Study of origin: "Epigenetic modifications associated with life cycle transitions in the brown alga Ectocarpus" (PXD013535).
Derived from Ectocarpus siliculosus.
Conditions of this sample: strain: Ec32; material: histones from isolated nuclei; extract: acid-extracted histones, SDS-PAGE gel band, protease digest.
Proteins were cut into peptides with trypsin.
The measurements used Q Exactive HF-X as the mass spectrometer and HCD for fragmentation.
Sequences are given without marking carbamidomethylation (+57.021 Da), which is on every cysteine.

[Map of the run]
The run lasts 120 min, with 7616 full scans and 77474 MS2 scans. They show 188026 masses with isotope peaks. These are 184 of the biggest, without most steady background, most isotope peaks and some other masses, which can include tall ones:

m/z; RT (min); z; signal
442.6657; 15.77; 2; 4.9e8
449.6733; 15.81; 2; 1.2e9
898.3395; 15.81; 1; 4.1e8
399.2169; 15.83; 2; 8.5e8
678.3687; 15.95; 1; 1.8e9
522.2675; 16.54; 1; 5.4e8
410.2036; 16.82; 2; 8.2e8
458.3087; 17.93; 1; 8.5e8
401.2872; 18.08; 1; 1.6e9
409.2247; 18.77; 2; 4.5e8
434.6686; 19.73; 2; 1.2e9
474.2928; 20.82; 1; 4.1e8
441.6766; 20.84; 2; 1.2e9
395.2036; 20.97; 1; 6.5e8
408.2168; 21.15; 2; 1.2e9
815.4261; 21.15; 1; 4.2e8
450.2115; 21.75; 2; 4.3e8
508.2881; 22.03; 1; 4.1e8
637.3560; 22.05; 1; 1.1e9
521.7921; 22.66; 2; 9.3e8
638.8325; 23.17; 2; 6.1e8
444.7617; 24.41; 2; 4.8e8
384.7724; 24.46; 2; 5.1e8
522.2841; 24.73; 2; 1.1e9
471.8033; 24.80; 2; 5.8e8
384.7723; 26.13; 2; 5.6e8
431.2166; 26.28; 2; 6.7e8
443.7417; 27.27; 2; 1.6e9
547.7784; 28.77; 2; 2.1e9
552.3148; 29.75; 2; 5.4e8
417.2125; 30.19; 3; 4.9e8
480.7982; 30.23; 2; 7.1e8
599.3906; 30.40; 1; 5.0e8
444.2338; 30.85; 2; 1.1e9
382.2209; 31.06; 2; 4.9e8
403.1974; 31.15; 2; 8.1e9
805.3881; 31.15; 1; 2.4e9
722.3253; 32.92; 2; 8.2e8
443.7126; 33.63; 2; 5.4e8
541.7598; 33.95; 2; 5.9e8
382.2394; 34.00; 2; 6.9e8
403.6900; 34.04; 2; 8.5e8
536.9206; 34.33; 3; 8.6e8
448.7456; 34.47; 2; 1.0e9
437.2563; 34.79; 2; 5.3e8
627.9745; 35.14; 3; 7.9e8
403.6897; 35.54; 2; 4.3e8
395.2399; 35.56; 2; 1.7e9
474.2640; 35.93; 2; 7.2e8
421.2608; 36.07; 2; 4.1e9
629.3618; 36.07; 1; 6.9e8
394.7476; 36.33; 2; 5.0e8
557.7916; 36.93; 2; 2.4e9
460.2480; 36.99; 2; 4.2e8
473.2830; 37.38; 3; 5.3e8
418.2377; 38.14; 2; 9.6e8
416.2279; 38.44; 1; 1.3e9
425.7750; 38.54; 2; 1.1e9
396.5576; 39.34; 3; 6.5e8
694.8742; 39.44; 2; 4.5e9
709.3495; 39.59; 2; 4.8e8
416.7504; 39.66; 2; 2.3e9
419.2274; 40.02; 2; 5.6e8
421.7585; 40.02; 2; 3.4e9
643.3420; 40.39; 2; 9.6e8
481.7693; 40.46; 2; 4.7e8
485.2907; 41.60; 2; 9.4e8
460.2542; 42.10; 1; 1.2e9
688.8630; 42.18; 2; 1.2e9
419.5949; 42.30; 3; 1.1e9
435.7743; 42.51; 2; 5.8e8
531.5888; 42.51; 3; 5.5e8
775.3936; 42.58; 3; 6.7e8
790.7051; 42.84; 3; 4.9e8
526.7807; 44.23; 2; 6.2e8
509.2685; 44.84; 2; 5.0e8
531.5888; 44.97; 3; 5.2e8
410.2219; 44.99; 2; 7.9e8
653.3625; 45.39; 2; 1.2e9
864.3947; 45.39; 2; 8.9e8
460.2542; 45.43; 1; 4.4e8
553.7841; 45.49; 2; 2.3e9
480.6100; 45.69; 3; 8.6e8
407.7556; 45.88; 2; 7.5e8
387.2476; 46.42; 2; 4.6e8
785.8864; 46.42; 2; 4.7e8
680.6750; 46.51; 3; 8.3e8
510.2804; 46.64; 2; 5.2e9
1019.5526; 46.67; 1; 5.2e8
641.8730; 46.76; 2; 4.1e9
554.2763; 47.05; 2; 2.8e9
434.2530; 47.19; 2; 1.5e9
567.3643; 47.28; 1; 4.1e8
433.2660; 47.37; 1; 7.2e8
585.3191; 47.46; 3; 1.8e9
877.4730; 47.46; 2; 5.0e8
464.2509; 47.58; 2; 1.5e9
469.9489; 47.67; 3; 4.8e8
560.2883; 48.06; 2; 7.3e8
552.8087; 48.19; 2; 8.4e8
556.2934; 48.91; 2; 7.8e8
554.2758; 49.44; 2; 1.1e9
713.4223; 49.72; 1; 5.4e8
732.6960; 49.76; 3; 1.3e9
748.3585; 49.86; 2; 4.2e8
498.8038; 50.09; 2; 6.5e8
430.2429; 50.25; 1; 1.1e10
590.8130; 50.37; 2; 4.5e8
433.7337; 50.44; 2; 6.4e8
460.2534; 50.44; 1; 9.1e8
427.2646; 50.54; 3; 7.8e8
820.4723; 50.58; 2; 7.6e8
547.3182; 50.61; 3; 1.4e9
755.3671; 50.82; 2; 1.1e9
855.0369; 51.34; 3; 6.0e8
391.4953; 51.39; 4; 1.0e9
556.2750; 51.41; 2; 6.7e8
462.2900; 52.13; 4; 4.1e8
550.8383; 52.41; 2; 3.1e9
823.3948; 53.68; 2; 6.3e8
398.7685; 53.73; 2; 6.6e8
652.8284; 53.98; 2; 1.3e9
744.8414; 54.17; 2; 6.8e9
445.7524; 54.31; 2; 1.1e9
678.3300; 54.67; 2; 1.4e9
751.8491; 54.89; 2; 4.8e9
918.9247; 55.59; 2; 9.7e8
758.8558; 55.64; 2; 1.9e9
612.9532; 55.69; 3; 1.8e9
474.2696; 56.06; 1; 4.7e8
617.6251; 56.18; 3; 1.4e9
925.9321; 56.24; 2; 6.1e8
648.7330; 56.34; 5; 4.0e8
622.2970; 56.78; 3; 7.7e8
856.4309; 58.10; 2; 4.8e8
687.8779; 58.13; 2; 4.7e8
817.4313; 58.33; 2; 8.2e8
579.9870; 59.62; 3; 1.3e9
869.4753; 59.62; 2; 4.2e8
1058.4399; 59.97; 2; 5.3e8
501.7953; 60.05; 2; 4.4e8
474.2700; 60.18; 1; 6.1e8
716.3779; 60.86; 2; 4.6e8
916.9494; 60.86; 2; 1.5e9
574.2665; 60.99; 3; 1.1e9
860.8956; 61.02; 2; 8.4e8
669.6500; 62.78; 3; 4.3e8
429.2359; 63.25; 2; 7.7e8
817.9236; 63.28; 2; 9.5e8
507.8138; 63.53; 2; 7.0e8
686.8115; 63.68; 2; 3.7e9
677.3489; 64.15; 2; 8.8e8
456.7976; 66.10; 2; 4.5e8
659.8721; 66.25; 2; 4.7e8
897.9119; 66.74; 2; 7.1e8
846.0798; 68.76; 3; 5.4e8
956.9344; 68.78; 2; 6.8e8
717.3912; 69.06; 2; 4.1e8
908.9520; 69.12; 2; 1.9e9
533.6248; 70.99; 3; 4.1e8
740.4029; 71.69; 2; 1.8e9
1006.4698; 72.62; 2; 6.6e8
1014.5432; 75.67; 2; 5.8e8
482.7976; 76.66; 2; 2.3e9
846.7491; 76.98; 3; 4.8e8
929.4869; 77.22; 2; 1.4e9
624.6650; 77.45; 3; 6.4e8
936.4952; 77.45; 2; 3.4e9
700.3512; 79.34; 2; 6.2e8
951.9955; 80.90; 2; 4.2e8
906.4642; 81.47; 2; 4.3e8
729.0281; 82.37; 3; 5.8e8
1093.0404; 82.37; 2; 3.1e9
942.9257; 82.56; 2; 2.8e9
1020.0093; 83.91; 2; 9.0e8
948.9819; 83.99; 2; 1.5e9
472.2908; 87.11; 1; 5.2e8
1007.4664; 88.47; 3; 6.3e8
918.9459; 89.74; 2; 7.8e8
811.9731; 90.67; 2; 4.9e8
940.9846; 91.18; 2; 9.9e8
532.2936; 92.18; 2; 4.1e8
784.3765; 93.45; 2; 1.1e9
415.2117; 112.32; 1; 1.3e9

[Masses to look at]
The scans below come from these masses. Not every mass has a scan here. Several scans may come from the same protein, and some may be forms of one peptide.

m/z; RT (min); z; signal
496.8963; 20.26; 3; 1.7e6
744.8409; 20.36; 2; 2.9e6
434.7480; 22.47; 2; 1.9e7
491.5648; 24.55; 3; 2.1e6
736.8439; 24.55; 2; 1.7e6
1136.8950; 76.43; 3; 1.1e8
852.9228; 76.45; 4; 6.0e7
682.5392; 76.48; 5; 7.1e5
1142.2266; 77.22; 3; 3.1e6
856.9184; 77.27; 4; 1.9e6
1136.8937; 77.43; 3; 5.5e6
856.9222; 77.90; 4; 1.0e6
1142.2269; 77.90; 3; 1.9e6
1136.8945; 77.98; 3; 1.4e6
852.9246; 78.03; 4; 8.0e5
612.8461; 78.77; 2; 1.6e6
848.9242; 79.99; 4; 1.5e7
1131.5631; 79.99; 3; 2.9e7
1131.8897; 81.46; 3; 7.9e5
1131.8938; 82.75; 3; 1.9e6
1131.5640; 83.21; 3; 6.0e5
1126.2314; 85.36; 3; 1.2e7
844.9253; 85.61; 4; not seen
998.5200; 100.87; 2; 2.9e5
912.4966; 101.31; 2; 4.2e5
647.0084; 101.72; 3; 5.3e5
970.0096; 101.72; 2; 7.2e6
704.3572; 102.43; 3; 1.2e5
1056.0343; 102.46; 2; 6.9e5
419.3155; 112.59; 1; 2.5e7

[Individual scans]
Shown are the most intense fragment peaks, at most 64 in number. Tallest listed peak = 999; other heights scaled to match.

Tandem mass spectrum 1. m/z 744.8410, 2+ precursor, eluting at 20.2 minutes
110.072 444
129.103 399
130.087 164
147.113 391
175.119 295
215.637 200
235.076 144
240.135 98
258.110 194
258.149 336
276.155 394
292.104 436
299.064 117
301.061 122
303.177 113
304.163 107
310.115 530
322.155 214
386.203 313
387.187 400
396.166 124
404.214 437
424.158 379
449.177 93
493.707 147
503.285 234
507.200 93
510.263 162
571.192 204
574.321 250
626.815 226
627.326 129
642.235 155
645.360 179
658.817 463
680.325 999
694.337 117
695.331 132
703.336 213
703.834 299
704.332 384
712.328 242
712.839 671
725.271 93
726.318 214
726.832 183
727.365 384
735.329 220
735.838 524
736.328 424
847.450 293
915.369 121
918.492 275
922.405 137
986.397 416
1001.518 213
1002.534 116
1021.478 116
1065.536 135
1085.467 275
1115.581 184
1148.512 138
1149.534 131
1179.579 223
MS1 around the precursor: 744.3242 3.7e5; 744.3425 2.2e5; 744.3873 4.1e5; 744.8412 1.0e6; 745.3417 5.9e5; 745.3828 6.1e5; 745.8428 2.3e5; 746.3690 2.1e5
Proposed sequence: GDHNM(ox)ATTAAVQEK [almost certain, 99%]
Marked peaks:
147.113 → y1
276.155 → y2
404.214 → y3
503.285 → y4
574.321 → y5
645.360 → y6
847.450 → y8
918.492 → y9
1065.536 → y10
1179.579 → y11
658.817 → y12^2
310.115 → b3
424.158 → b4
571.192 → b5
642.235 → b6
915.369 → b9
986.397 → b10
493.707 → b10^2
1085.467 → b11
129.103 → y1-H2O
130.087 → y1-NH3
258.149 → y2-H2O
386.203 → y3-H2O
387.187 → y3-NH3
626.815 → y12-CH4SO^2
292.104 → b3-H2O
725.271 → b7-H2O
449.177 → b9-H2O^2
922.405 → b10-CH4SO
1021.478 → b11-CH4SO
1149.534 → b12-CH4SO
396.166 → a4
712.839 → parent-CH4SO^2
735.838 → parent-H2O^2
736.328 → parent-NH3^2
258.110 → int QE
110.072 → imm H

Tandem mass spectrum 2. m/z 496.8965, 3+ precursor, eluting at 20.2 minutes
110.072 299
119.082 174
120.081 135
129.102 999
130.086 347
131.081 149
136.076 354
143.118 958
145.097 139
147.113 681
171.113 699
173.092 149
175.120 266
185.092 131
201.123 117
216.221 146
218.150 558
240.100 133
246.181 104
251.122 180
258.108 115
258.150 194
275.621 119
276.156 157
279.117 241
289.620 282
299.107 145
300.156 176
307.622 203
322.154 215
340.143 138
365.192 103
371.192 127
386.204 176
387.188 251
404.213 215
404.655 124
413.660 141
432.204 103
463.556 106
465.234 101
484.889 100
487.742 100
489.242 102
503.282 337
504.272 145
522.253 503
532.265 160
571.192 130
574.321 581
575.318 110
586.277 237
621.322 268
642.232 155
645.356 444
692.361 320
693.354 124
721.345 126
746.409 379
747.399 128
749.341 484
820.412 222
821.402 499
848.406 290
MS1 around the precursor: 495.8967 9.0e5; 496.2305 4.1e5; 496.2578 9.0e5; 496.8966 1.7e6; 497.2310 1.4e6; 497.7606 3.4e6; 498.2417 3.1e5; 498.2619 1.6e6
The same neutral mass as scan 1, at another charge and at about the same time. Shared peaks include that scan's b5, b6, y1, y2, y3, y4, y5 and y6.
Proposed sequence: GDHNM(ox)ATTAAVQEK [highly likely, 90%] / GDH(ox)NMATTAAVQEK [less likely, 5%]
The site of the modification is ambiguous.
Marked peaks, assuming the first:
147.113 → y1
276.156 → y2
404.213 → y3
503.282 → y4
574.321 → y5
645.356 → y6
746.409 → y7
571.192 → b5
642.232 → b6
129.102 → y1-H2O
130.086 → y1-NH3
386.204 → y3-H2O
387.188 → y3-NH3
365.192 → y7-NH3^2
413.660 → b8-H2O^2
110.072 → imm H

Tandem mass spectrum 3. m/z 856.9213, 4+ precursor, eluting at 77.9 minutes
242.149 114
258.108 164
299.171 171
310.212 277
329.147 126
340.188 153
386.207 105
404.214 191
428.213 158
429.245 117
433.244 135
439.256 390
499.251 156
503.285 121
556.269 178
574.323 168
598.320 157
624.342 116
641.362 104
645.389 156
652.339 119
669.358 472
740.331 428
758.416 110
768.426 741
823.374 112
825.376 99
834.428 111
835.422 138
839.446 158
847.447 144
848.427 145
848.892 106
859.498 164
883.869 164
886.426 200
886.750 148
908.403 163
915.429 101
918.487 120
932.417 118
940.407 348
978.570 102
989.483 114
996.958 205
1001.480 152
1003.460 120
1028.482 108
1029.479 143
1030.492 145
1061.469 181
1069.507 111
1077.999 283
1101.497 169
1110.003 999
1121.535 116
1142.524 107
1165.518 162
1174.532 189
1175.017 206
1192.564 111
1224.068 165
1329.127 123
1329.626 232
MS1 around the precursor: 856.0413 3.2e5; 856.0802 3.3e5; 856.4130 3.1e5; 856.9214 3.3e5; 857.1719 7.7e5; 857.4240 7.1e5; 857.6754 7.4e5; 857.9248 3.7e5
Against scan 2, the neutral mass is about 1935.99 Da heavier. The peaks in common include scan 2's y3, y4 and y5.
Proposed sequence: AVQEAGLVPIVEPEILM(diox)DGDHNM(ox)ATTAAVQEK [more likely than not, 80%] / AVQEAGLVPIVEPEILM(diox)DGDH(ox)NMATTAAVQEK [less likely, 5%] / another sequence or form [less likely, 15%]
The site of the modification is ambiguous.
Marked peaks, assuming the first:
404.214 → y3
503.285 → y4
574.323 → y5
847.447 → y8
918.487 → y9
883.869 → y16^2
940.407 → y17^2
996.958 → y18^2
1061.469 → y19^2
1110.003 → y20^2
740.331 → y20^3
1174.532 → y21^2
1224.068 → y22^2
1329.127 → y24^2
886.426 → y24^3
299.171 → b3
428.213 → b4
499.251 → b5
556.269 → b6
669.358 → b7
768.426 → b8
978.570 → b10
386.207 → y3-H2O
1029.479 → y19-CH4SO^2
1077.999 → y20-CH4SO^2
1101.497 → y20-NH3^2
1142.524 → y21-CH4SO^2
1165.518 → y21-H2O^2
652.339 → b7-NH3
641.362 → a7
242.149 → int AGL
258.108 → int QE
310.212 → int LVP
329.147 → int QEA
340.188 → int PEI
439.256 → int PIVE
1329.626 → y24^2 M+1

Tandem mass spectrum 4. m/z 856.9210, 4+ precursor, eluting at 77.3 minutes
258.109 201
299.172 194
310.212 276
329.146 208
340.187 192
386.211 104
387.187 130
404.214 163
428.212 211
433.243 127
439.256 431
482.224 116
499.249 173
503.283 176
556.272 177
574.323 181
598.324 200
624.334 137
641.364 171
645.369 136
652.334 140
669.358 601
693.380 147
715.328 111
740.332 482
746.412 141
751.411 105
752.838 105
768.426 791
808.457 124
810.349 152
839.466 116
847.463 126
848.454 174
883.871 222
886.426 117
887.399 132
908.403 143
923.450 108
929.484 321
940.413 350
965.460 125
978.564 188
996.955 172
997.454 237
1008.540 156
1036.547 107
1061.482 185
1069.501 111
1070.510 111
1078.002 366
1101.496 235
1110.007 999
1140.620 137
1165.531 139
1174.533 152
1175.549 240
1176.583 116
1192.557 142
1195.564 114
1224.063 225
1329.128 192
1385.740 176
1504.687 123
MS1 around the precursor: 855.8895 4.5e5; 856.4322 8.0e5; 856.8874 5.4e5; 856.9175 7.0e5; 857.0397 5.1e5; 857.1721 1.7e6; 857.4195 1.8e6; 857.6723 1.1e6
Against scan 2, this peptide measures about 1935.99 Da heavier. Shared peaks include that scan's y3, y4, y5, y6 and y7.
Proposed sequence: AVQEAGLVPIVEPEILM(ox)DGDHNM(diox)ATTAAVQEK [highly likely, 85%] / another sequence or form [less likely, 15%]
Marked peaks:
404.214 → y3
503.283 → y4
574.323 → y5
645.369 → y6
746.412 → y7
847.463 → y8
1195.564 → y11
1504.687 → y14
752.838 → y14^2
810.349 → y15^2
883.871 → y16^2
940.413 → y17^2
996.955 → y18^2
1061.482 → y19^2
1110.007 → y20^2
740.332 → y20^3
1174.533 → y21^2
1224.063 → y22^2
1329.128 → y24^2
886.426 → y24^3
299.172 → b3
428.212 → b4
499.249 → b5
556.272 → b6
669.358 → b7
768.426 → b8
978.564 → b10
387.187 → y3-NH3
715.328 → y13-H2O^2
1078.002 → y20-CH4SO^2
1101.496 → y20-NH3^2
1165.531 → y21-H2O^2
482.224 → b5-NH3
652.334 → b7-NH3
751.411 → b8-NH3
848.454 → b9-NH3
641.364 → a7
258.109 → int QE
310.212 → int LVP
329.146 → int QEA
340.187 → int PEI
439.256 → int PIVE
997.454 → y18^2 M+1

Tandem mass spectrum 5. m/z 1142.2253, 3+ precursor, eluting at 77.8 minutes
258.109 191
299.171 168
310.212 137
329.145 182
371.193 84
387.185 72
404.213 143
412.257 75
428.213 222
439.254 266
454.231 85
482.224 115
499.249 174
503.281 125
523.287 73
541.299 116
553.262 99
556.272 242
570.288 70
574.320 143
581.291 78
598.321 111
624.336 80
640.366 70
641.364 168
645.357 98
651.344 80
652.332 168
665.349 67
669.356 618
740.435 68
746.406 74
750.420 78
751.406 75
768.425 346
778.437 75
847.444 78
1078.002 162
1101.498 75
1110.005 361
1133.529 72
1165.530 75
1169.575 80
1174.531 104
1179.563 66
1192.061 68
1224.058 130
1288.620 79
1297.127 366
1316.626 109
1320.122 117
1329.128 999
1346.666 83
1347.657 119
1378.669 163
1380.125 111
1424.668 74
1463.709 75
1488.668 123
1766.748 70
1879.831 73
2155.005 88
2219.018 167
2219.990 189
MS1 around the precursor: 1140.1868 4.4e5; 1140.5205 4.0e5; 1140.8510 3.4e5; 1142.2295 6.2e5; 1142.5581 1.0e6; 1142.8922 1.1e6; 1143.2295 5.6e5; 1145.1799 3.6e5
The same neutral mass as scan 4, in a different charge state. A modification may sit on another residue here, which would move the fragments between the two sites. Shared peaks include scan 4's y5, y6, y7, y8, y20^2, y21^2, y22^2 and y24^2.
Proposed sequence: AVQEAGLVPIVEPEILM(diox)DGDHNM(ox)ATTAAVQEK [highly likely, 85%] / another sequence or form [less likely, 15%]
Marked peaks:
404.213 → y3
503.281 → y4
574.320 → y5
645.357 → y6
746.406 → y7
847.444 → y8
1179.563 → y11
1316.626 → y12
1488.668 → y14
1766.748 → y16
1879.831 → y17
2219.018 → y20
1110.005 → y20^2
1174.531 → y21^2
1224.058 → y22^2
1329.128 → y24^2
1378.669 → y25^2
1463.709 → y27^2
299.171 → b3
428.213 → b4
499.249 → b5
556.272 → b6
669.356 → b7
768.425 → b8
387.185 → y3-NH3
581.291 → y11-H2O^2
1424.668 → y14-CH4SO
2155.005 → y20-CH4SO
1078.002 → y20-CH4SO^2
1101.498 → y20-NH3^2
1165.530 → y21-H2O^2
1192.061 → y22-CH4SO^2
1297.127 → y24-CH4SO^2
1320.122 → y24-H2O^2
1346.666 → y25-CH4SO^2
482.224 → b5-NH3
651.344 → b7-H2O
652.332 → b7-NH3
750.420 → b8-H2O
751.406 → b8-NH3
641.364 → a7
740.435 → a8
258.109 → int QE
310.212 → int LVP
329.145 → int QEA
371.193 → int EAGL
439.254 → int PIVE
665.349 → int PIVEPE

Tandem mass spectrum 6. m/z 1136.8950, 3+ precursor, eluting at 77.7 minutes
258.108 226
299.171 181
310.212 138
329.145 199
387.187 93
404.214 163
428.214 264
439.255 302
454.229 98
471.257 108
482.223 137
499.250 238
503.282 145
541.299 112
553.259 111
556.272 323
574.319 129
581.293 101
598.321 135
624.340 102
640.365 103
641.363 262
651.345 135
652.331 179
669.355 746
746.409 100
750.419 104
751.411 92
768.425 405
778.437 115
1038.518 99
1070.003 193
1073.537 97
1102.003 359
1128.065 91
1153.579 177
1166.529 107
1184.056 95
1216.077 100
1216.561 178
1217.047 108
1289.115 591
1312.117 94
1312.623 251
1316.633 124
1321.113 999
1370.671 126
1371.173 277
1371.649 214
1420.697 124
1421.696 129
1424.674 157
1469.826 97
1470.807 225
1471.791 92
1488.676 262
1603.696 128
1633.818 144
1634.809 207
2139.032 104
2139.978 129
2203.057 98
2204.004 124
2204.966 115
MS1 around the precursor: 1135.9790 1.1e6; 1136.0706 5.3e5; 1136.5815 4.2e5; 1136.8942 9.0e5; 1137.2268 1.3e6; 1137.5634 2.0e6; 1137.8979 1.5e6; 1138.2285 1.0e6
Relative to scan 5, this peptide measures about 15.99 Da lighter. Recurring here: that scan's b7, b8, y3, y4, y5, y7, y12 and y14. Moved by the same mass, divided by the ion's charge: scan 5's y20^2 to 1102.003, y21^2 to 1166.529, y25^2 to 1370.671.
Proposed sequence: AVQEAGLVPIVEPEILM(ox)DGDHNM(ox)ATTAAVQEK [almost certain, 99%]
Marked peaks:
404.214 → y3
503.282 → y4
574.319 → y5
746.409 → y7
1316.633 → y12
1488.676 → y14
1603.696 → y15
1102.003 → y20^2
1166.529 → y21^2
1370.671 → y25^2
299.171 → b3
428.214 → b4
499.250 → b5
556.272 → b6
669.355 → b7
768.425 → b8
387.187 → y3-NH3
1424.674 → y14-CH4SO
1070.003 → y20-CH4SO^2
1312.117 → y24-H2O^2
1312.623 → y24-NH3^2
482.223 → b5-NH3
651.345 → b7-H2O
652.331 → b7-NH3
750.419 → b8-H2O
471.257 → a5
641.363 → a7
258.108 → int QE
310.212 → int LVP
329.145 → int QEA
439.255 → int PIVE
1371.173 → y25^2 M+1

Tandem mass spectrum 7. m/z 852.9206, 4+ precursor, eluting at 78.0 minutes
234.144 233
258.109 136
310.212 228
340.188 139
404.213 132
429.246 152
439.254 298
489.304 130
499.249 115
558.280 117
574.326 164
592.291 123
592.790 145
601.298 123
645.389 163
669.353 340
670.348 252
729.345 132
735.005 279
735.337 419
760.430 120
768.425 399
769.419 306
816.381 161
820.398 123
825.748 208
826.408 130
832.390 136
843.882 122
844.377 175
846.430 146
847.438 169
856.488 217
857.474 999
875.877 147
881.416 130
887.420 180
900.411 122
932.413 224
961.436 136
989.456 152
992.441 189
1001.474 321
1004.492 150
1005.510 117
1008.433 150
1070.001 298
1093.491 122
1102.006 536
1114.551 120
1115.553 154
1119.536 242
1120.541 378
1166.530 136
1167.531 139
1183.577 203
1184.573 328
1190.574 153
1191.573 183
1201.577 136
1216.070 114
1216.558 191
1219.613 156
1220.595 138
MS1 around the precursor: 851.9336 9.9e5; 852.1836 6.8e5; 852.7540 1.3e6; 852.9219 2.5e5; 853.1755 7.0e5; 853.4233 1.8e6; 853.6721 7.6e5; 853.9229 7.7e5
The same neutral mass as scan 6, in a different charge state and at about the same time. Recurring here: scan 6's b5, b7, b8, y3, y5, y20^2 and y21^2.
Proposed sequence: AVQEAGLVPIVEPEILM(ox)DGDHNM(ox)ATTAAVQEK [highly likely, 90%]
Marked peaks:
404.213 → y3
574.326 → y5
847.438 → y8
875.877 → y16^2
932.413 → y17^2
1102.006 → y20^2
735.005 → y20^3
1166.530 → y21^2
1216.070 → y22^2
499.249 → b5
669.353 → b7
768.425 → b8
1115.553 → b21^2
900.411 → y17-CH4SO^2
1070.001 → y20-CH4SO^2
1093.491 → y20-NH3^2
258.109 → int EAG
310.212 → int LVP
340.188 → int PEI
439.254 → int PIVE
735.337 → y20^3 M+1

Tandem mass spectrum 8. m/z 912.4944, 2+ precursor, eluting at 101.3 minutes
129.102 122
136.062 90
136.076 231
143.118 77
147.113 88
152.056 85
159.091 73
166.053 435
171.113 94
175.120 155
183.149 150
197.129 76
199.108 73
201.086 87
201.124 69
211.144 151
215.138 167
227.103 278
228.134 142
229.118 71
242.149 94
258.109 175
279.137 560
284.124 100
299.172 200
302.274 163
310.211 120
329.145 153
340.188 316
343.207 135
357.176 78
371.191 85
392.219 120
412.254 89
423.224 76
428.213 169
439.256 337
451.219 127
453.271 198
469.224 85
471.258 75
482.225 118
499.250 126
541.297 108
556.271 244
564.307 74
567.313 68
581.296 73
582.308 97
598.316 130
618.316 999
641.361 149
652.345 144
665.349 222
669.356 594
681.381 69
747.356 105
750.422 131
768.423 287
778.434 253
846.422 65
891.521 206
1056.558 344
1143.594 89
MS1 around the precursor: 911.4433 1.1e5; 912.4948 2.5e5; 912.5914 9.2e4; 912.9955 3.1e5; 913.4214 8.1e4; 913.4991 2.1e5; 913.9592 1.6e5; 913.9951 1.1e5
Against scan 7, this peptide measures about 1584.68 Da lighter. Recurring here: scan 7's b5, b7 and b8.
Proposed sequence: AVQEAGLVPIVEPEILM(ox) [almost certain, 99%]
Marked peaks:
166.053 → y1
279.137 → y2
392.219 → y3
618.316 → y5
747.356 → y6
846.422 → y7
1056.558 → y9
171.113 → b2
299.172 → b3
428.213 → b4
499.250 → b5
556.271 → b6
669.356 → b7
768.423 → b8
215.138 → y2-CH4SO
482.225 → b5-NH3
143.118 → a2
471.258 → a5
641.361 → a7
183.149 → int PI-CO
197.129 → int VP
199.108 → int EP-CO
201.086 → int EA
201.124 → int VE-CO
211.144 → int PI
227.103 → int EP
228.134 → int VQ
229.118 → int VE
242.149 → int AGL
258.109 → int QE
310.211 → int LVP
329.145 → int QEA
340.188 → int PEI
357.176 → int VQE
371.191 → int EAGL
439.256 → int PIVE
453.271 → int PEIL
665.349 → int PIVEPE

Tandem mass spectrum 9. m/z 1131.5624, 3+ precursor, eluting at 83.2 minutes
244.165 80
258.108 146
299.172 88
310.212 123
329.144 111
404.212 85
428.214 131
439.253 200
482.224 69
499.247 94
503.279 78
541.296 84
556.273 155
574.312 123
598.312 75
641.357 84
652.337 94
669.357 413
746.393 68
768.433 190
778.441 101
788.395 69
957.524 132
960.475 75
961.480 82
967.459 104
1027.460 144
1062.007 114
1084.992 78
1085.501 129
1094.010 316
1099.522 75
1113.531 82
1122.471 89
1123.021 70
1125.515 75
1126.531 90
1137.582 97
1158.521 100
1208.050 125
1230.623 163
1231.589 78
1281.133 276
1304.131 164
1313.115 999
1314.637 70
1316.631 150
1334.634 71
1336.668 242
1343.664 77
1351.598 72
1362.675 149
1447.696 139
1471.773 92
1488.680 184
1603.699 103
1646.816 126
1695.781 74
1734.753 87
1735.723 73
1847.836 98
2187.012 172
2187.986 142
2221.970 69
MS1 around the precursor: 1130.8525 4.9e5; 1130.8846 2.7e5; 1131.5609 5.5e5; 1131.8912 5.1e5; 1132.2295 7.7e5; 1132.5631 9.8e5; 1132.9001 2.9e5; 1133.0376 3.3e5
Against scan 7, this peptide measures about 15.99 Da lighter. Shared peaks include that scan's b5, b7, b8, y3 and y5. Moved by the same mass, divided by the ion's charge: scan 7's y20^2 to 1094.010, y21^2 to 1158.521, y22^2 to 1208.050.
Proposed sequence: AVQEAGLVPIVEPEILMDGDHNM(ox)ATTAAVQEK [almost certain, 99%]
Marked peaks:
404.212 → y3
503.279 → y4
574.312 → y5
746.393 → y7
1316.631 → y12
1488.680 → y14
1603.699 → y15
1734.753 → y16
1847.836 → y17
2187.012 → y20
1094.010 → y20^2
1158.521 → y21^2
1208.050 → y22^2
1313.115 → y24^2
1362.675 → y25^2
1447.696 → y27^2
299.172 → b3
428.214 → b4
499.247 → b5
556.273 → b6
669.357 → b7
768.433 → b8
1062.007 → y20-CH4SO^2
1084.992 → y20-H2O^2
1085.501 → y20-NH3^2
1126.531 → y21-CH4SO^2
1281.133 → y24-CH4SO^2
1304.131 → y24-H2O^2
482.224 → b5-NH3
652.337 → b7-NH3
641.357 → a7
258.108 → int QE
310.212 → int LVP
329.144 → int QEA
439.253 → int PIVE

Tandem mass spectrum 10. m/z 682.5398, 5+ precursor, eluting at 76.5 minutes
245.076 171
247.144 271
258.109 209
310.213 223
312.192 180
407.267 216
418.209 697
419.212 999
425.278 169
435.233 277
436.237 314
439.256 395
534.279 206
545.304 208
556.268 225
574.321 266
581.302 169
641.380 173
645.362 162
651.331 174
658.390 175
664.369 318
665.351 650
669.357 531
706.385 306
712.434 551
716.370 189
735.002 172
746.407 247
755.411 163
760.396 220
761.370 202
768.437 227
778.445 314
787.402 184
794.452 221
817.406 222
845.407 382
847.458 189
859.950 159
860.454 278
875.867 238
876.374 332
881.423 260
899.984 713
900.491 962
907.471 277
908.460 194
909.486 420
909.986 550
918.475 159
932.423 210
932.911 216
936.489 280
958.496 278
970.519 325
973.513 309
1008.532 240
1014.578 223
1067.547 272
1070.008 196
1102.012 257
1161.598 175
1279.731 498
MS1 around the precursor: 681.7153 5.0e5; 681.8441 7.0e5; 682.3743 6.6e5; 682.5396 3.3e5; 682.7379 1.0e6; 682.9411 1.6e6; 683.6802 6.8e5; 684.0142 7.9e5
The same neutral mass as scan 6, at another charge. Recurring here: scan 6's b6, b7, b8, y5, y7 and y20^2.
Proposed sequence: AVQEAGLVPIVEPEILM(ox)DGDHNM(ox)ATTAAVQEK [highly likely, 90%]
Marked peaks:
574.321 → y5
645.362 → y6
746.407 → y7
847.458 → y8
918.475 → y9
875.867 → y16^2
932.423 → y17^2
1102.012 → y20^2
735.002 → y20^3
556.268 → b6
669.357 → b7
768.437 → b8
900.491 → y9-H2O
1070.008 → y20-CH4SO^2
258.109 → int EAG
310.213 → int LVP
439.256 → int PIVE
665.351 → int PIVEPE
876.374 → y16^2 M+1

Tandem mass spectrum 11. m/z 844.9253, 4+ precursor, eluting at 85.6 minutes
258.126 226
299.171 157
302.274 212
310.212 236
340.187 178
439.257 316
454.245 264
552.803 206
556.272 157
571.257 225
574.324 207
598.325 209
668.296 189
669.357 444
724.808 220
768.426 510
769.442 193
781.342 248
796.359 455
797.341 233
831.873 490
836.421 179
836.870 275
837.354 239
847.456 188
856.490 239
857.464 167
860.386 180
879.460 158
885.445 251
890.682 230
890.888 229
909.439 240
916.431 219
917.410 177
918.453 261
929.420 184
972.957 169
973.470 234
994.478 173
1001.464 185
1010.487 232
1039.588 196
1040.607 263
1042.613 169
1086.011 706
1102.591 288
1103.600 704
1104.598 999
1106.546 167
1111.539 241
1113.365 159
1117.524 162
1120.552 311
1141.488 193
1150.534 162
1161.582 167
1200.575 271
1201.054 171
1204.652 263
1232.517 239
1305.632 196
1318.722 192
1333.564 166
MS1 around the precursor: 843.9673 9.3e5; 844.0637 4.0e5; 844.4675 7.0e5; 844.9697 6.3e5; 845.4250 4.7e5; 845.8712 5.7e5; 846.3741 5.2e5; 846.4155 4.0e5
Against scan 9, the neutral mass is about 15.99 Da lighter. Shared peaks include that scan's b3, b6, b7, b8 and y5. Moved by the same mass, divided by the ion's charge: scan 9's y20^2 to 1086.011, y21^2 to 1150.534.
Proposed sequence: AVQEAGLVPIVEPEILMDGDHNMATTAAVQEK [highly likely, 90%]
Marked peaks:
574.324 → y5
847.456 → y8
916.431 → y17^2
972.957 → y18^2
1086.011 → y20^2
1150.534 → y21^2
299.171 → b3
556.272 → b6
669.357 → b7
768.426 → b8

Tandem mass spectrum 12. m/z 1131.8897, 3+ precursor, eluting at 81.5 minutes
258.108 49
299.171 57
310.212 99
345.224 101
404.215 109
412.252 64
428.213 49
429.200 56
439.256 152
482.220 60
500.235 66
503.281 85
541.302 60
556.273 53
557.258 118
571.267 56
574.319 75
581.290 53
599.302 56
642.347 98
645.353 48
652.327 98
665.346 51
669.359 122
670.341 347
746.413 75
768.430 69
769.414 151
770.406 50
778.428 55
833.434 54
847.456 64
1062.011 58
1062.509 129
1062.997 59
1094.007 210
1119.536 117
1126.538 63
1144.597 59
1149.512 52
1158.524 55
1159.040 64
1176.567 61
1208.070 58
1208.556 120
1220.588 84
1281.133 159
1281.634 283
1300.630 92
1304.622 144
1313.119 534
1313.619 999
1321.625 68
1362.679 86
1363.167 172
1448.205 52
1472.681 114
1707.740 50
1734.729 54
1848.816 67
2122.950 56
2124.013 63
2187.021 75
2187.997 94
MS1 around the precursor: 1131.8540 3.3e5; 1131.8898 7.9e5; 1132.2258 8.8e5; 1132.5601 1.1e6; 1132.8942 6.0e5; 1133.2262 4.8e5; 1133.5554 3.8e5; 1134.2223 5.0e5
Proposed sequence: AVQ(deam)EAGLVPIVEPEILM(ox)DGDHNMATTAAVQEK [less likely, 35%] / another sequence or form [more likely than not, 65%]
Marked peaks:
404.215 → y3
503.281 → y4
574.319 → y5
645.353 → y6
746.413 → y7
847.456 → y8
1300.630 → y12
1472.681 → y14
1734.729 → y16
2187.021 → y20
1094.007 → y20^2
1158.524 → y21^2
1208.070 → y22^2
1313.119 → y24^2
1362.679 → y25^2
429.200 → b4
500.235 → b5
557.258 → b6
670.341 → b7
769.414 → b8
1062.011 → y20-CH4SO^2
1149.512 → y21-H2O^2
1281.133 → y24-CH4SO^2
1304.622 → y24-NH3^2
482.220 → b5-H2O
652.327 → b7-H2O
642.347 → a7
258.108 → int QE
299.171 → int AVQ
310.212 → int LVP
428.213 → int AVQE
439.256 → int PIVE
665.346 → int PIVEPE
1062.509 → y20-CH4SO^2 M+1
1281.634 → y24-CH4SO^2 M+1
1313.619 → y24^2 M+1

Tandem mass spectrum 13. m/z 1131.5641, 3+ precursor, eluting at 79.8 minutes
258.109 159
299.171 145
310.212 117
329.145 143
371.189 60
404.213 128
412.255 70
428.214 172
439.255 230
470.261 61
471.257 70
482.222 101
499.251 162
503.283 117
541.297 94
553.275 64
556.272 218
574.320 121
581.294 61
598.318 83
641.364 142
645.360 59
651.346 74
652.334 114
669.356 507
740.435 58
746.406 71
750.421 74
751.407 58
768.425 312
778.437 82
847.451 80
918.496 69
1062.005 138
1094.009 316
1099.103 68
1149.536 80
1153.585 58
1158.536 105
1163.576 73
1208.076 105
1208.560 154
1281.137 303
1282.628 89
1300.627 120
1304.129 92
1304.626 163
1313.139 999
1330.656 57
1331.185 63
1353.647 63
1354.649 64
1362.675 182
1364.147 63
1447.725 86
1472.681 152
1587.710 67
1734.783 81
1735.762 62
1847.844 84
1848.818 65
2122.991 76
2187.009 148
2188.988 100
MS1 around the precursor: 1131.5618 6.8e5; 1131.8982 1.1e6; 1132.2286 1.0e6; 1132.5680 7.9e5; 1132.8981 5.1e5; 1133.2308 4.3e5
Same precursor as scan 9, but 3 min earlier. A modification may sit on another residue here, which would move the fragments between the two sites. Shared peaks include that scan's y17, y20, y20^2, y21^2, y22^2, y24^2, y25^2 and y27^2.
Proposed sequence: AVQEAGLVPIVEPEILM(ox)DGDHNMATTAAVQEK [almost certain, 99%]
Marked peaks:
404.213 → y3
503.283 → y4
574.320 → y5
645.360 → y6
746.406 → y7
847.451 → y8
918.496 → y9
1163.576 → y11
1300.627 → y12
1472.681 → y14
1587.710 → y15
1847.844 → y17
2187.009 → y20
1094.009 → y20^2
1158.536 → y21^2
1208.076 → y22^2
1313.139 → y24^2
1362.675 → y25^2
1447.725 → y27^2
299.171 → b3
428.214 → b4
499.251 → b5
556.272 → b6
669.356 → b7
768.425 → b8
1282.628 → y12-H2O
1062.005 → y20-CH4SO^2
1149.536 → y21-H2O^2
1281.137 → y24-CH4SO^2
1304.129 → y24-H2O^2
1304.626 → y24-NH3^2
1353.647 → y25-H2O^2
482.222 → b5-NH3
651.346 → b7-H2O
652.334 → b7-NH3
750.421 → b8-H2O
751.407 → b8-NH3
471.257 → a5
641.364 → a7
740.435 → a8
258.109 → int QE
310.212 → int LVP
329.145 → int QEA
439.255 → int PIVE

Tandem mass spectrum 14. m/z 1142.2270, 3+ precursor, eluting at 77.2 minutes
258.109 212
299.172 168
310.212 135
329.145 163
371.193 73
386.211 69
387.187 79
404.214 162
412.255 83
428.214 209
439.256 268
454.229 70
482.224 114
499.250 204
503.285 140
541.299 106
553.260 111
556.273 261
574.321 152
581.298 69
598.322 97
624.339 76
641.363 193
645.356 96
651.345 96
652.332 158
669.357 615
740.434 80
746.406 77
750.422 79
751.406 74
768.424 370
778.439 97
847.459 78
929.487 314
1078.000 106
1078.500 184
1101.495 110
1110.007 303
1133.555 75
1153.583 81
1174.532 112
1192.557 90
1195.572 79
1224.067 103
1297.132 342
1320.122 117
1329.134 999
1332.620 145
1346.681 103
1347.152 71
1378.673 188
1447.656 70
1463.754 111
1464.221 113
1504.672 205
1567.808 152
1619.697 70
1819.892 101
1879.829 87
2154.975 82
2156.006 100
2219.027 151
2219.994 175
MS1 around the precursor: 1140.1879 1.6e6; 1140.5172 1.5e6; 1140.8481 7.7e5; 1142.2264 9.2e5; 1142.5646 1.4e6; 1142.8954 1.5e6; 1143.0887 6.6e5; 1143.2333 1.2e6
Same neutral mass as scan 4, in a different charge state and at about the same time. Shared peaks include scan 4's y7, y8, y11, y14, y20^2, y21^2, y22^2 and y24^2.
Proposed sequence: AVQEAGLVPIVEPEILM(ox)DGDHNM(diox)ATTAAVQEK [highly likely, 85%] / another sequence or form [less likely, 15%]
Marked peaks:
404.214 → y3
503.285 → y4
574.321 → y5
645.356 → y6
746.406 → y7
847.459 → y8
1195.572 → y11
1332.620 → y12
1447.656 → y13
1504.672 → y14
1619.697 → y15
1879.829 → y17
2219.027 → y20
1110.007 → y20^2
1174.532 → y21^2
1224.067 → y22^2
1329.134 → y24^2
1378.673 → y25^2
299.172 → b3
428.214 → b4
499.250 → b5
556.273 → b6
669.357 → b7
768.424 → b8
387.187 → y3-NH3
1078.000 → y20-CH4SO^2
1101.495 → y20-NH3^2
1297.132 → y24-CH4SO^2
1320.122 → y24-H2O^2
482.224 → b5-NH3
651.345 → b7-H2O
652.332 → b7-NH3
750.422 → b8-H2O
751.406 → b8-NH3
641.363 → a7
740.434 → a8
258.109 → int QE
310.212 → int LVP
329.145 → int QEA
371.193 → int EAGL
439.256 → int PIVE
1078.500 → y20-CH4SO^2 M+1

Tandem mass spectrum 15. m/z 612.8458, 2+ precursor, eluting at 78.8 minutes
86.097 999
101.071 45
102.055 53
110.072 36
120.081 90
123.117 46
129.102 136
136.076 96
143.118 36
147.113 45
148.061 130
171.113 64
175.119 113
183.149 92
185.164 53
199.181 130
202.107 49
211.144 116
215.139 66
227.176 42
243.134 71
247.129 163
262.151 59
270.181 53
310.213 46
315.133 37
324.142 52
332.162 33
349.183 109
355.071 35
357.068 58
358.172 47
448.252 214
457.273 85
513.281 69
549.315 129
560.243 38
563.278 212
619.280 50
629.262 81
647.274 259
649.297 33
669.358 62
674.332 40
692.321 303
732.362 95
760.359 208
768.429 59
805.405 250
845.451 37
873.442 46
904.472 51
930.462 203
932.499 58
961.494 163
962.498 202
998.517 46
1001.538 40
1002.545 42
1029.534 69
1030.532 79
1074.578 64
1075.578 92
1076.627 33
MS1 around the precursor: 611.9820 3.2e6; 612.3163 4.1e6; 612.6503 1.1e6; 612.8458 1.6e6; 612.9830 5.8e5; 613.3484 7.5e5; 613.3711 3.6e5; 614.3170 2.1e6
Compared with scan 8, the neutral mass is about 599.30 Da lighter. The peaks in common include that scan's b2, b7 and b8. Shifted by that mass: that scan's y6 to 148.061 (y1 here), y7 to 247.129 (y2 here).
Proposed sequence: AVQEAGLVPIVE [more likely than not, 75%] / another sequence or form [less likely, 25%]
Marked peaks:
148.061 → y1
247.129 → y2
171.113 → b2
669.358 → b7
768.429 → b8
143.118 → a2
270.181 → int GLV
310.213 → int LVP
86.097 → imm L/I
101.071 → imm Q
102.055 → imm E

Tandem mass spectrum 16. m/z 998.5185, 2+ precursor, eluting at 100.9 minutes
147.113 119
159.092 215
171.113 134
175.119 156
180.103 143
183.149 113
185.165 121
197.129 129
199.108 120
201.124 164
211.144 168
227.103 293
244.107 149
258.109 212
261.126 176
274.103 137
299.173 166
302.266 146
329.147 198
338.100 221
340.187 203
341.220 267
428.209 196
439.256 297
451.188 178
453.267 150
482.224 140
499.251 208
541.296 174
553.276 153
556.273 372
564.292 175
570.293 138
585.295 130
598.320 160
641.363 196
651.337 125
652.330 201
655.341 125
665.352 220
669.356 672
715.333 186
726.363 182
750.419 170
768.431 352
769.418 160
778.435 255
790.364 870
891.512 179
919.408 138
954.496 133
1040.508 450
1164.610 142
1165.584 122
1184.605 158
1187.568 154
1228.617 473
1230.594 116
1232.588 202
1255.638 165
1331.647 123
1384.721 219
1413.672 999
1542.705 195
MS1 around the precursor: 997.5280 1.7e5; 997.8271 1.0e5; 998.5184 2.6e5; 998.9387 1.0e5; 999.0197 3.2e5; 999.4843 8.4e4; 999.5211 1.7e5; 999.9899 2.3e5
Compared with scan 8, this peptide measures about 172.05 Da heavier. Recurring here: scan 8's b2, b3, b4, b5, b6, b7 and b8. Shifted by that mass: that scan's y1 to 338.100 (y3 here), y2 to 451.188 (y4 here), y5 to 790.364 (y7 here), y6 to 919.408 (y8 here), y9 to 1228.617 (y11 here).
Proposed sequence: AVQEAGLVPIVEPEILM(ox)DG [almost certain, 99%]
Marked peaks:
338.100 → y3
451.188 → y4
790.364 → y7
919.408 → y8
1228.617 → y11
171.113 → b2
299.173 → b3
428.209 → b4
499.251 → b5
556.273 → b6
669.356 → b7
768.431 → b8
274.103 → y3-CH4SO
726.363 → y7-CH4SO
1164.610 → y11-CH4SO
482.224 → b5-NH3
651.337 → b7-H2O
652.330 → b7-NH3
750.419 → b8-H2O
641.363 → a7
258.109 → int EAG
329.147 → int QEA
340.187 → int PEI
341.220 → int AGLV
439.256 → int PIVE
453.267 → int PEIL
665.352 → int PIVEPE
715.333 → int PEILM(ox)D

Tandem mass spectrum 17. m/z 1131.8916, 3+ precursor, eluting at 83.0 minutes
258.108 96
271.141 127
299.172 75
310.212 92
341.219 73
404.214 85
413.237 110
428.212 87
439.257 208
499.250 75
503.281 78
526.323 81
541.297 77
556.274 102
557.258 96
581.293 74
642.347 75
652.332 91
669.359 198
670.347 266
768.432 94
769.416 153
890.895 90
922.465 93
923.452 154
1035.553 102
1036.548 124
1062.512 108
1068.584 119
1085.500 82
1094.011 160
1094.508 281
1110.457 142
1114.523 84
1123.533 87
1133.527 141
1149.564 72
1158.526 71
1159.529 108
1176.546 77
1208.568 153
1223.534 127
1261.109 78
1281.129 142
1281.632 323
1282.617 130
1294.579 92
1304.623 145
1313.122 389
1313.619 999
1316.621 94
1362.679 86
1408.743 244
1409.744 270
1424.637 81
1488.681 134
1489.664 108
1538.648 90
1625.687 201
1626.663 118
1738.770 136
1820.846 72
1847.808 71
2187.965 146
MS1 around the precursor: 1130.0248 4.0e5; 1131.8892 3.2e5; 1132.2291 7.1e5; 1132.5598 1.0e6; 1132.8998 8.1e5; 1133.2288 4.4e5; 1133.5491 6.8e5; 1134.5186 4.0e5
Proposed sequence: AVQEAGLVPIVEPEILMDGDHNM(ox)ATTAAVQEK via the M+1 peak [about even, 55%] / another sequence or form [about even, 45%]
Marked peaks:
404.214 → y3
503.281 → y4
1316.621 → y12
1488.681 → y14
1847.808 → y17
1094.011 → y20^2
1158.526 → y21^2
1313.122 → y24^2
1362.679 → y25^2
299.172 → b3
428.212 → b4
499.250 → b5
556.274 → b6
669.359 → b7
768.432 → b8
581.293 → y11-H2O^2
1085.500 → y20-NH3^2
1281.129 → y24-CH4SO^2
1304.623 → y24-NH3^2
652.332 → b7-NH3
258.108 → int EAG
310.212 → int LVP
341.219 → int AGLV
439.257 → int PIVE
1094.508 → y20^2 M+1
1281.632 → y24-CH4SO^2 M+1
1313.619 → y24^2 M+1

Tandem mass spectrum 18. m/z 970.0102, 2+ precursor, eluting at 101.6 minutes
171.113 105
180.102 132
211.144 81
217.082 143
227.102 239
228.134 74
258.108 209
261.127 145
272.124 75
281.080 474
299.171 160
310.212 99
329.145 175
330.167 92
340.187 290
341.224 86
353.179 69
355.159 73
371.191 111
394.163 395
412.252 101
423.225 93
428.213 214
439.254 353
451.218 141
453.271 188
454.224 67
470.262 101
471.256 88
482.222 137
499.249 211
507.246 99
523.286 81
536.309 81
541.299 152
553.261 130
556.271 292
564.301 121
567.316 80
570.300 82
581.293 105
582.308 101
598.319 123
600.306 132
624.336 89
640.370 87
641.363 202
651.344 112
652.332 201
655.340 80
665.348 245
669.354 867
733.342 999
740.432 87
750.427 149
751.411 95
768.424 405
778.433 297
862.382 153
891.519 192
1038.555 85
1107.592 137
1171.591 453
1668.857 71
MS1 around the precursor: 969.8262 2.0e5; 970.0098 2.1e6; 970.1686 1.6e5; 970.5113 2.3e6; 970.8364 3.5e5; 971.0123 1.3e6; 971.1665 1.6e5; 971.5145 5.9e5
Relative to scan 16, the neutral mass is about 57.02 Da lighter. Recurring here: scan 16's b2, b3, b4, b5, b6, b7 and b8. Moved by the same mass: scan 16's y3 to 281.080 (y2 here), y4 to 394.163 (y3 here), y7 to 733.342 (y6 here), y8 to 862.382 (y7 here), y11 to 1171.591 (y10 here).
Proposed sequence: AVQEAGLVPIVEPEILM(ox)D [almost certain, 99%]
Marked peaks:
281.080 → y2
394.163 → y3
507.246 → y4
733.342 → y6
862.382 → y7
1171.591 → y10
171.113 → b2
299.171 → b3
428.213 → b4
499.249 → b5
556.271 → b6
669.354 → b7
768.424 → b8
217.082 → y2-CH4SO
330.167 → y3-CH4SO
1107.592 → y10-CH4SO
482.222 → b5-NH3
651.344 → b7-H2O
652.332 → b7-NH3
471.256 → a5
641.363 → a7
740.432 → a8
211.144 → int PI
227.102 → int EP
228.134 → int VQ
258.108 → int QE
261.127 → int LM(ox)
310.212 → int LVP
329.145 → int QEA
340.187 → int PEI
371.191 → int EAGL
439.254 → int PIVE
453.271 → int PEIL
536.309 → int PIVEP
600.306 → int PEILM(ox)
665.348 → int PIVEPE

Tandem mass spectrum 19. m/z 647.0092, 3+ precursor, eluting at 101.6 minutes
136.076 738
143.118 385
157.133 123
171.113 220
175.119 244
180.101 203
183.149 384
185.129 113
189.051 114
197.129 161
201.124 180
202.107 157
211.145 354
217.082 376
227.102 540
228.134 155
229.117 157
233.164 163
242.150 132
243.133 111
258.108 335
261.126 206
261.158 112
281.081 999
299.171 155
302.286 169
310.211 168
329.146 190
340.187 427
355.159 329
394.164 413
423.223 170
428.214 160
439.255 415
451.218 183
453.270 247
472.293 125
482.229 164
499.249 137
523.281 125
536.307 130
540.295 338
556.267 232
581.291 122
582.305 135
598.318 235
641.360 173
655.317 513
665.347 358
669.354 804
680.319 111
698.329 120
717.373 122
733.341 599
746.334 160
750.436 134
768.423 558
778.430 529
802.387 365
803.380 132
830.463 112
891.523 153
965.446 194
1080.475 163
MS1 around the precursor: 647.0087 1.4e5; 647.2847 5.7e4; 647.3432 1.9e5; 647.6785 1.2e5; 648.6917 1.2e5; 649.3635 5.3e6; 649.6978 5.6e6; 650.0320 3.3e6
The same neutral mass as scan 18, at another charge and at about the same time. Shared peaks include that scan's b4, b5, b6, b7, b8, y2, y3 and y6.
Proposed sequence: AVQEAGLVPIVEPEILM(ox)D [almost certain, 99%]
Marked peaks:
281.081 → y2
394.164 → y3
733.341 → y6
171.113 → b2
299.171 → b3
428.214 → b4
499.249 → b5
556.267 → b6
669.354 → b7
768.423 → b8
217.082 → y2-CH4SO
482.229 → b5-NH3
143.118 → a2
641.360 → a7
242.150 → int AGL
258.108 → int EAG
310.211 → int LVP
329.146 → int QEA
340.187 → int PEI
439.255 → int PIVE
453.270 → int PEIL
536.307 → int PIVEP
665.347 → int PIVEPE

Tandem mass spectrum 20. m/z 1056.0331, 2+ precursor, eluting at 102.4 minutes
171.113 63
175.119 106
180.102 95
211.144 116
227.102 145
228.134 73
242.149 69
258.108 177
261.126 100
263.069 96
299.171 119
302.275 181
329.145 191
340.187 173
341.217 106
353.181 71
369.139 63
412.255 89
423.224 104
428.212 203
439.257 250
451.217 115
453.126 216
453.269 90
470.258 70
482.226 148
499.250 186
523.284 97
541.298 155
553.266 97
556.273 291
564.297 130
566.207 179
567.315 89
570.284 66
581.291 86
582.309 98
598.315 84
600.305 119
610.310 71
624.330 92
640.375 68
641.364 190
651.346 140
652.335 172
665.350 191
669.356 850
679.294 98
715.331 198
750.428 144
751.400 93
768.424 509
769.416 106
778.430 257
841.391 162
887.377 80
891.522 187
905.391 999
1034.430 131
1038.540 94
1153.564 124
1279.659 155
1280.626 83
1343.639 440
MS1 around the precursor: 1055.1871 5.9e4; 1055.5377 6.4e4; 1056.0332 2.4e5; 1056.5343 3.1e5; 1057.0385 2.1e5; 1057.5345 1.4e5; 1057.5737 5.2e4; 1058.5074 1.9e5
Compared with scan 16, the neutral mass is about 115.03 Da heavier. Recurring here: that scan's b2, b3, b4, b5, b6, b7 and b8. Moved by the same mass: that scan's y3 to 453.126 (y4 here), y4 to 566.207 (y5 here), y7 to 905.391 (y8 here), y8 to 1034.430 (y9 here), y11 to 1343.639 (y12 here).
Proposed sequence: AVQEAGLVPIVEPEILM(ox)DGD [almost certain, 99%]
Marked peaks:
453.126 → y4
566.207 → y5
679.294 → y6
905.391 → y8
1034.430 → y9
1343.639 → y12
171.113 → b2
299.171 → b3
428.212 → b4
499.250 → b5
556.273 → b6
669.356 → b7
768.424 → b8
841.391 → y8-CH4SO
887.377 → y8-H2O
482.226 → b5-NH3
651.346 → b7-H2O
652.335 → b7-NH3
751.400 → b8-NH3
641.364 → a7
211.144 → int PI
227.102 → int EP
228.134 → int VQ
242.149 → int AGL
258.108 → int QE
261.126 → int LM(ox)
263.069 → int M(ox)D
329.145 → int QEA
340.187 → int PEI
341.217 → int AGLV
439.257 → int PIVE
453.269 → int PEIL
600.305 → int PEILM(ox)
665.350 → int PIVEPE
715.331 → int PEILM(ox)D

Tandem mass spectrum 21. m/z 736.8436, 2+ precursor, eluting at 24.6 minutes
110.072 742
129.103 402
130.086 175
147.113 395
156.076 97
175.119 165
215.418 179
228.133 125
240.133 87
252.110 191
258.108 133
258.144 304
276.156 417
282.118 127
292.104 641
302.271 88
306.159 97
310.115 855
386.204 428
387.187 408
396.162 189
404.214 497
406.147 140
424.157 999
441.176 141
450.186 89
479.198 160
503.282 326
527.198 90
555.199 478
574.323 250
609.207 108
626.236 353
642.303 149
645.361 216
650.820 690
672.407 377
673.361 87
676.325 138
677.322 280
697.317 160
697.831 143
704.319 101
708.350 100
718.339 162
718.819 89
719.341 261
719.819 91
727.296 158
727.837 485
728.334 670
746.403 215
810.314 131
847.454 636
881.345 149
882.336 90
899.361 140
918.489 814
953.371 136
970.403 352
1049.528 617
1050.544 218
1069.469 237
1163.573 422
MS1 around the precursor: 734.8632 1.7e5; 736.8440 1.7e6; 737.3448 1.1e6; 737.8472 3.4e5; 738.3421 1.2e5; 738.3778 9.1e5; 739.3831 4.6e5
Relative to scan 1, the neutral mass is about 15.99 Da lighter. Recurring here: that scan's y1, y2, y3, y4, y5, y6, y8 and y9. Shifted by that mass: scan 1's b5 to 555.199, b6 to 626.236, b9 to 899.361, b10 to 970.403, b11 to 1069.469.
Proposed sequence: GDHNMATTAAVQEK [almost certain, 99%]
Marked peaks:
147.113 → y1
276.156 → y2
404.214 → y3
503.282 → y4
574.323 → y5
645.361 → y6
746.403 → y7
847.454 → y8
918.489 → y9
1049.528 → y10
1163.573 → y11
650.820 → y12^2
310.115 → b3
424.157 → b4
555.199 → b5
626.236 → b6
899.361 → b9
450.186 → b9^2
970.403 → b10
1069.469 → b11
129.103 → y1-H2O
130.086 → y1-NH3
258.144 → y2-H2O
386.204 → y3-H2O
387.187 → y3-NH3
642.303 → y12-NH3^2
292.104 → b3-H2O
406.147 → b4-H2O
609.207 → b6-NH3
810.314 → b8-H2O
882.336 → b9-NH3
953.371 → b10-NH3
282.118 → a3
396.162 → a4
727.837 → parent-H2O^2
728.334 → parent-NH3^2
228.133 → int VQ
252.110 → int HN
258.108 → int QE
110.072 → imm H

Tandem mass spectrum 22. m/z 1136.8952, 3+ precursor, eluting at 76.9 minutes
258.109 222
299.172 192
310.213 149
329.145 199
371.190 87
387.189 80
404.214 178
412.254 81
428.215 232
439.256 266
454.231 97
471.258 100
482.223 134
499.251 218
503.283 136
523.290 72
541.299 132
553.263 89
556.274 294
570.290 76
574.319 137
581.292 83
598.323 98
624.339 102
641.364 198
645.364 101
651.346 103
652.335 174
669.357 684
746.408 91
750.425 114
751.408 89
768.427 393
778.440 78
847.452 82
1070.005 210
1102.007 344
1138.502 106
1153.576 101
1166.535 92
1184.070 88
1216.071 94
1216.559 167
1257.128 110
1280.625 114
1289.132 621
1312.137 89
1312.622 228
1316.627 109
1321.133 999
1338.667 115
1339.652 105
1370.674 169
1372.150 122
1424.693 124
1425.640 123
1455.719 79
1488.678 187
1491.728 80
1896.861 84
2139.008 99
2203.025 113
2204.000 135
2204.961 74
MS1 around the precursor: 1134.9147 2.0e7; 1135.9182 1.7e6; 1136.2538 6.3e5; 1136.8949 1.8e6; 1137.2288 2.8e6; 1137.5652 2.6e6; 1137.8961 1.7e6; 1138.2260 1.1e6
Same precursor as scan 6. Shared peaks include that scan's y4, y5, y7, y12, y14, y20^2, y21^2 and y25^2.
Proposed sequence: AVQEAGLVPIVEPEILM(ox)DGDHNM(ox)ATTAAVQEK [almost certain, 99%]
Marked peaks:
404.214 → y3
503.283 → y4
574.319 → y5
645.364 → y6
746.408 → y7
847.452 → y8
1316.627 → y12
1488.678 → y14
2203.025 → y20
1102.007 → y20^2
1166.535 → y21^2
1216.071 → y22^2
1321.133 → y24^2
1370.674 → y25^2
1455.719 → y27^2
299.172 → b3
428.215 → b4
499.251 → b5
556.274 → b6
669.357 → b7
768.427 → b8
387.189 → y3-NH3
2139.008 → y20-CH4SO
1070.005 → y20-CH4SO^2
1184.070 → y22-CH4SO^2
1289.132 → y24-CH4SO^2
1312.137 → y24-H2O^2
1312.622 → y24-NH3^2
1338.667 → y25-CH4SO^2
482.223 → b5-NH3
651.346 → b7-H2O
652.335 → b7-NH3
750.425 → b8-H2O
751.408 → b8-NH3
471.258 → a5
641.364 → a7
258.109 → int QE
310.213 → int LVP
329.145 → int QEA
371.190 → int EAGL
439.256 → int PIVE

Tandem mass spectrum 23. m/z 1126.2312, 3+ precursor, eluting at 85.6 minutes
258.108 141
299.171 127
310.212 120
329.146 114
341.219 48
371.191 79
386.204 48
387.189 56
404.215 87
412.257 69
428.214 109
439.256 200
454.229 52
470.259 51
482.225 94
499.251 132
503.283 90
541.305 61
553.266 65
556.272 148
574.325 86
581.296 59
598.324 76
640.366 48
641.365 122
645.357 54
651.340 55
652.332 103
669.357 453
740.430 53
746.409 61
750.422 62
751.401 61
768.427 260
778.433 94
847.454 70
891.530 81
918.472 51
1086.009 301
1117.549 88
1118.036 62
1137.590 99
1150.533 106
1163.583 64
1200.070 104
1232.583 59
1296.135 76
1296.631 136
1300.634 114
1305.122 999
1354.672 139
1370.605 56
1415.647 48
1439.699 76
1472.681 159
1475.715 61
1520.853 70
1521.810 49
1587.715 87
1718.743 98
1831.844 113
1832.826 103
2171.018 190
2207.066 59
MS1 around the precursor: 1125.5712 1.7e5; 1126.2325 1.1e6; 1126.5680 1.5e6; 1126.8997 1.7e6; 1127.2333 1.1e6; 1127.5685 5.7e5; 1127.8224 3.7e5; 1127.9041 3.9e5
Same neutral mass as scan 11, in a different charge state and at about the same time. The peaks in common include scan 11's b3, b6, b7, b8, y5, y8, y20^2 and y21^2.
Proposed sequence: AVQEAGLVPIVEPEILMDGDHNMATTAAVQEK [almost certain, 99%]
Marked peaks:
404.215 → y3
503.283 → y4
574.325 → y5
645.357 → y6
746.409 → y7
847.454 → y8
1163.583 → y11
1300.634 → y12
1415.647 → y13
1472.681 → y14
1587.715 → y15
1718.743 → y16
1831.844 → y17
2171.018 → y20
1086.009 → y20^2
1150.533 → y21^2
1200.070 → y22^2
1305.122 → y24^2
1354.672 → y25^2
299.171 → b3
428.214 → b4
499.251 → b5
556.272 → b6
669.357 → b7
768.427 → b8
386.204 → y3-H2O
387.189 → y3-NH3
1296.135 → y24-H2O^2
1296.631 → y24-NH3^2
482.225 → b5-NH3
651.340 → b7-H2O
652.332 → b7-NH3
750.422 → b8-H2O
751.401 → b8-NH3
641.365 → a7
740.430 → a8
258.108 → int QE
310.212 → int LVP
329.146 → int QEA
341.219 → int AGLV
371.191 → int EAGL
439.256 → int PIVE

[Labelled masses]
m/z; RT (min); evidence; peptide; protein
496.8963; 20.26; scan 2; GDHNM(ox)ATTAAVQEK (site uncertain); FBA1
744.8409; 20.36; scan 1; GDHNM(ox)ATTAAVQEK; FBA1
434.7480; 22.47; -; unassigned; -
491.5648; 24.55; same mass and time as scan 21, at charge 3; GDHNMATTAAVQEK; FBA1
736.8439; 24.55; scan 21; GDHNMATTAAVQEK; FBA1
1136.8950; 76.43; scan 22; AVQEAGLVPIVEPEILM(ox)DGDHNM(ox)ATTAAVQEK; FBA1
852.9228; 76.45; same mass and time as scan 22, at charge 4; AVQEAGLVPIVEPEILM(ox)DGDHNM(ox)ATTAAVQEK; FBA1
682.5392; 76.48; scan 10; AVQEAGLVPIVEPEILM(ox)DGDHNM(ox)ATTAAVQEK; FBA1
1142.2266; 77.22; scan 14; AVQEAGLVPIVEPEILM(ox)DGDHNM(diox)ATTAAVQEK; FBA1
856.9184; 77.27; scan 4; AVQEAGLVPIVEPEILM(ox)DGDHNM(diox)ATTAAVQEK; FBA1
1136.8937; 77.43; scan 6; AVQEAGLVPIVEPEILM(ox)DGDHNM(ox)ATTAAVQEK; FBA1
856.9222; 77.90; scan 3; AVQEAGLVPIVEPEILM(diox)DGDHNM(ox)ATTAAVQEK (site uncertain); FBA1
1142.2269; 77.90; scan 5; AVQEAGLVPIVEPEILM(diox)DGDHNM(ox)ATTAAVQEK; FBA1
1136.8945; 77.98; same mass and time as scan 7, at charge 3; AVQEAGLVPIVEPEILM(ox)DGDHNM(ox)ATTAAVQEK; FBA1
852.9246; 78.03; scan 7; AVQEAGLVPIVEPEILM(ox)DGDHNM(ox)ATTAAVQEK; FBA1
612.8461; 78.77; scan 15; AVQEAGLVPIVE (uncertain); FBA1, if the peptide is right
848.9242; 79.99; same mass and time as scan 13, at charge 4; AVQEAGLVPIVEPEILM(ox)DGDHNMATTAAVQEK; FBA1
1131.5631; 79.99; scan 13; AVQEAGLVPIVEPEILM(ox)DGDHNMATTAAVQEK; FBA1
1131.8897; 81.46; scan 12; AVQ(deam)EAGLVPIVEPEILM(ox)DGDHNMATTAAVQEK (only a guess); FBA1, if the peptide is right
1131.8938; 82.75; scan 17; AVQEAGLVPIVEPEILMDGDHNM(ox)ATTAAVQEK via the M+1 peak (uncertain); FBA1, if the peptide is right
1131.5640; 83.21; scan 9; AVQEAGLVPIVEPEILMDGDHNM(ox)ATTAAVQEK; FBA1
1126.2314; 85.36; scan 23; AVQEAGLVPIVEPEILMDGDHNMATTAAVQEK; FBA1
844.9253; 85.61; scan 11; AVQEAGLVPIVEPEILMDGDHNMATTAAVQEK; FBA1
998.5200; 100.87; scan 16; AVQEAGLVPIVEPEILM(ox)DG; FBA1
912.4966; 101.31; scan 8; AVQEAGLVPIVEPEILM(ox); FBA1
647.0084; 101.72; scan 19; AVQEAGLVPIVEPEILM(ox)D; FBA1
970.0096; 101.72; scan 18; AVQEAGLVPIVEPEILM(ox)D; FBA1
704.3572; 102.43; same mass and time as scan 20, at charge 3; AVQEAGLVPIVEPEILM(ox)DGD; FBA1
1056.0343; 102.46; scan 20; AVQEAGLVPIVEPEILM(ox)DGD; FBA1
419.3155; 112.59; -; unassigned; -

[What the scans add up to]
- Scans 1, 2, 3, 4, 5, 6, 7, 8, 9, 10, 11, 13, 14, 16, 18, 19, 20, 21, 22 and 23: 6 peptides of Fructose-bisphosphate aldolase (FBA1, D7FNZ9). These scans cover residues 212-243 of its 397 residues. Scans 12, 15 and 17 may belong here too.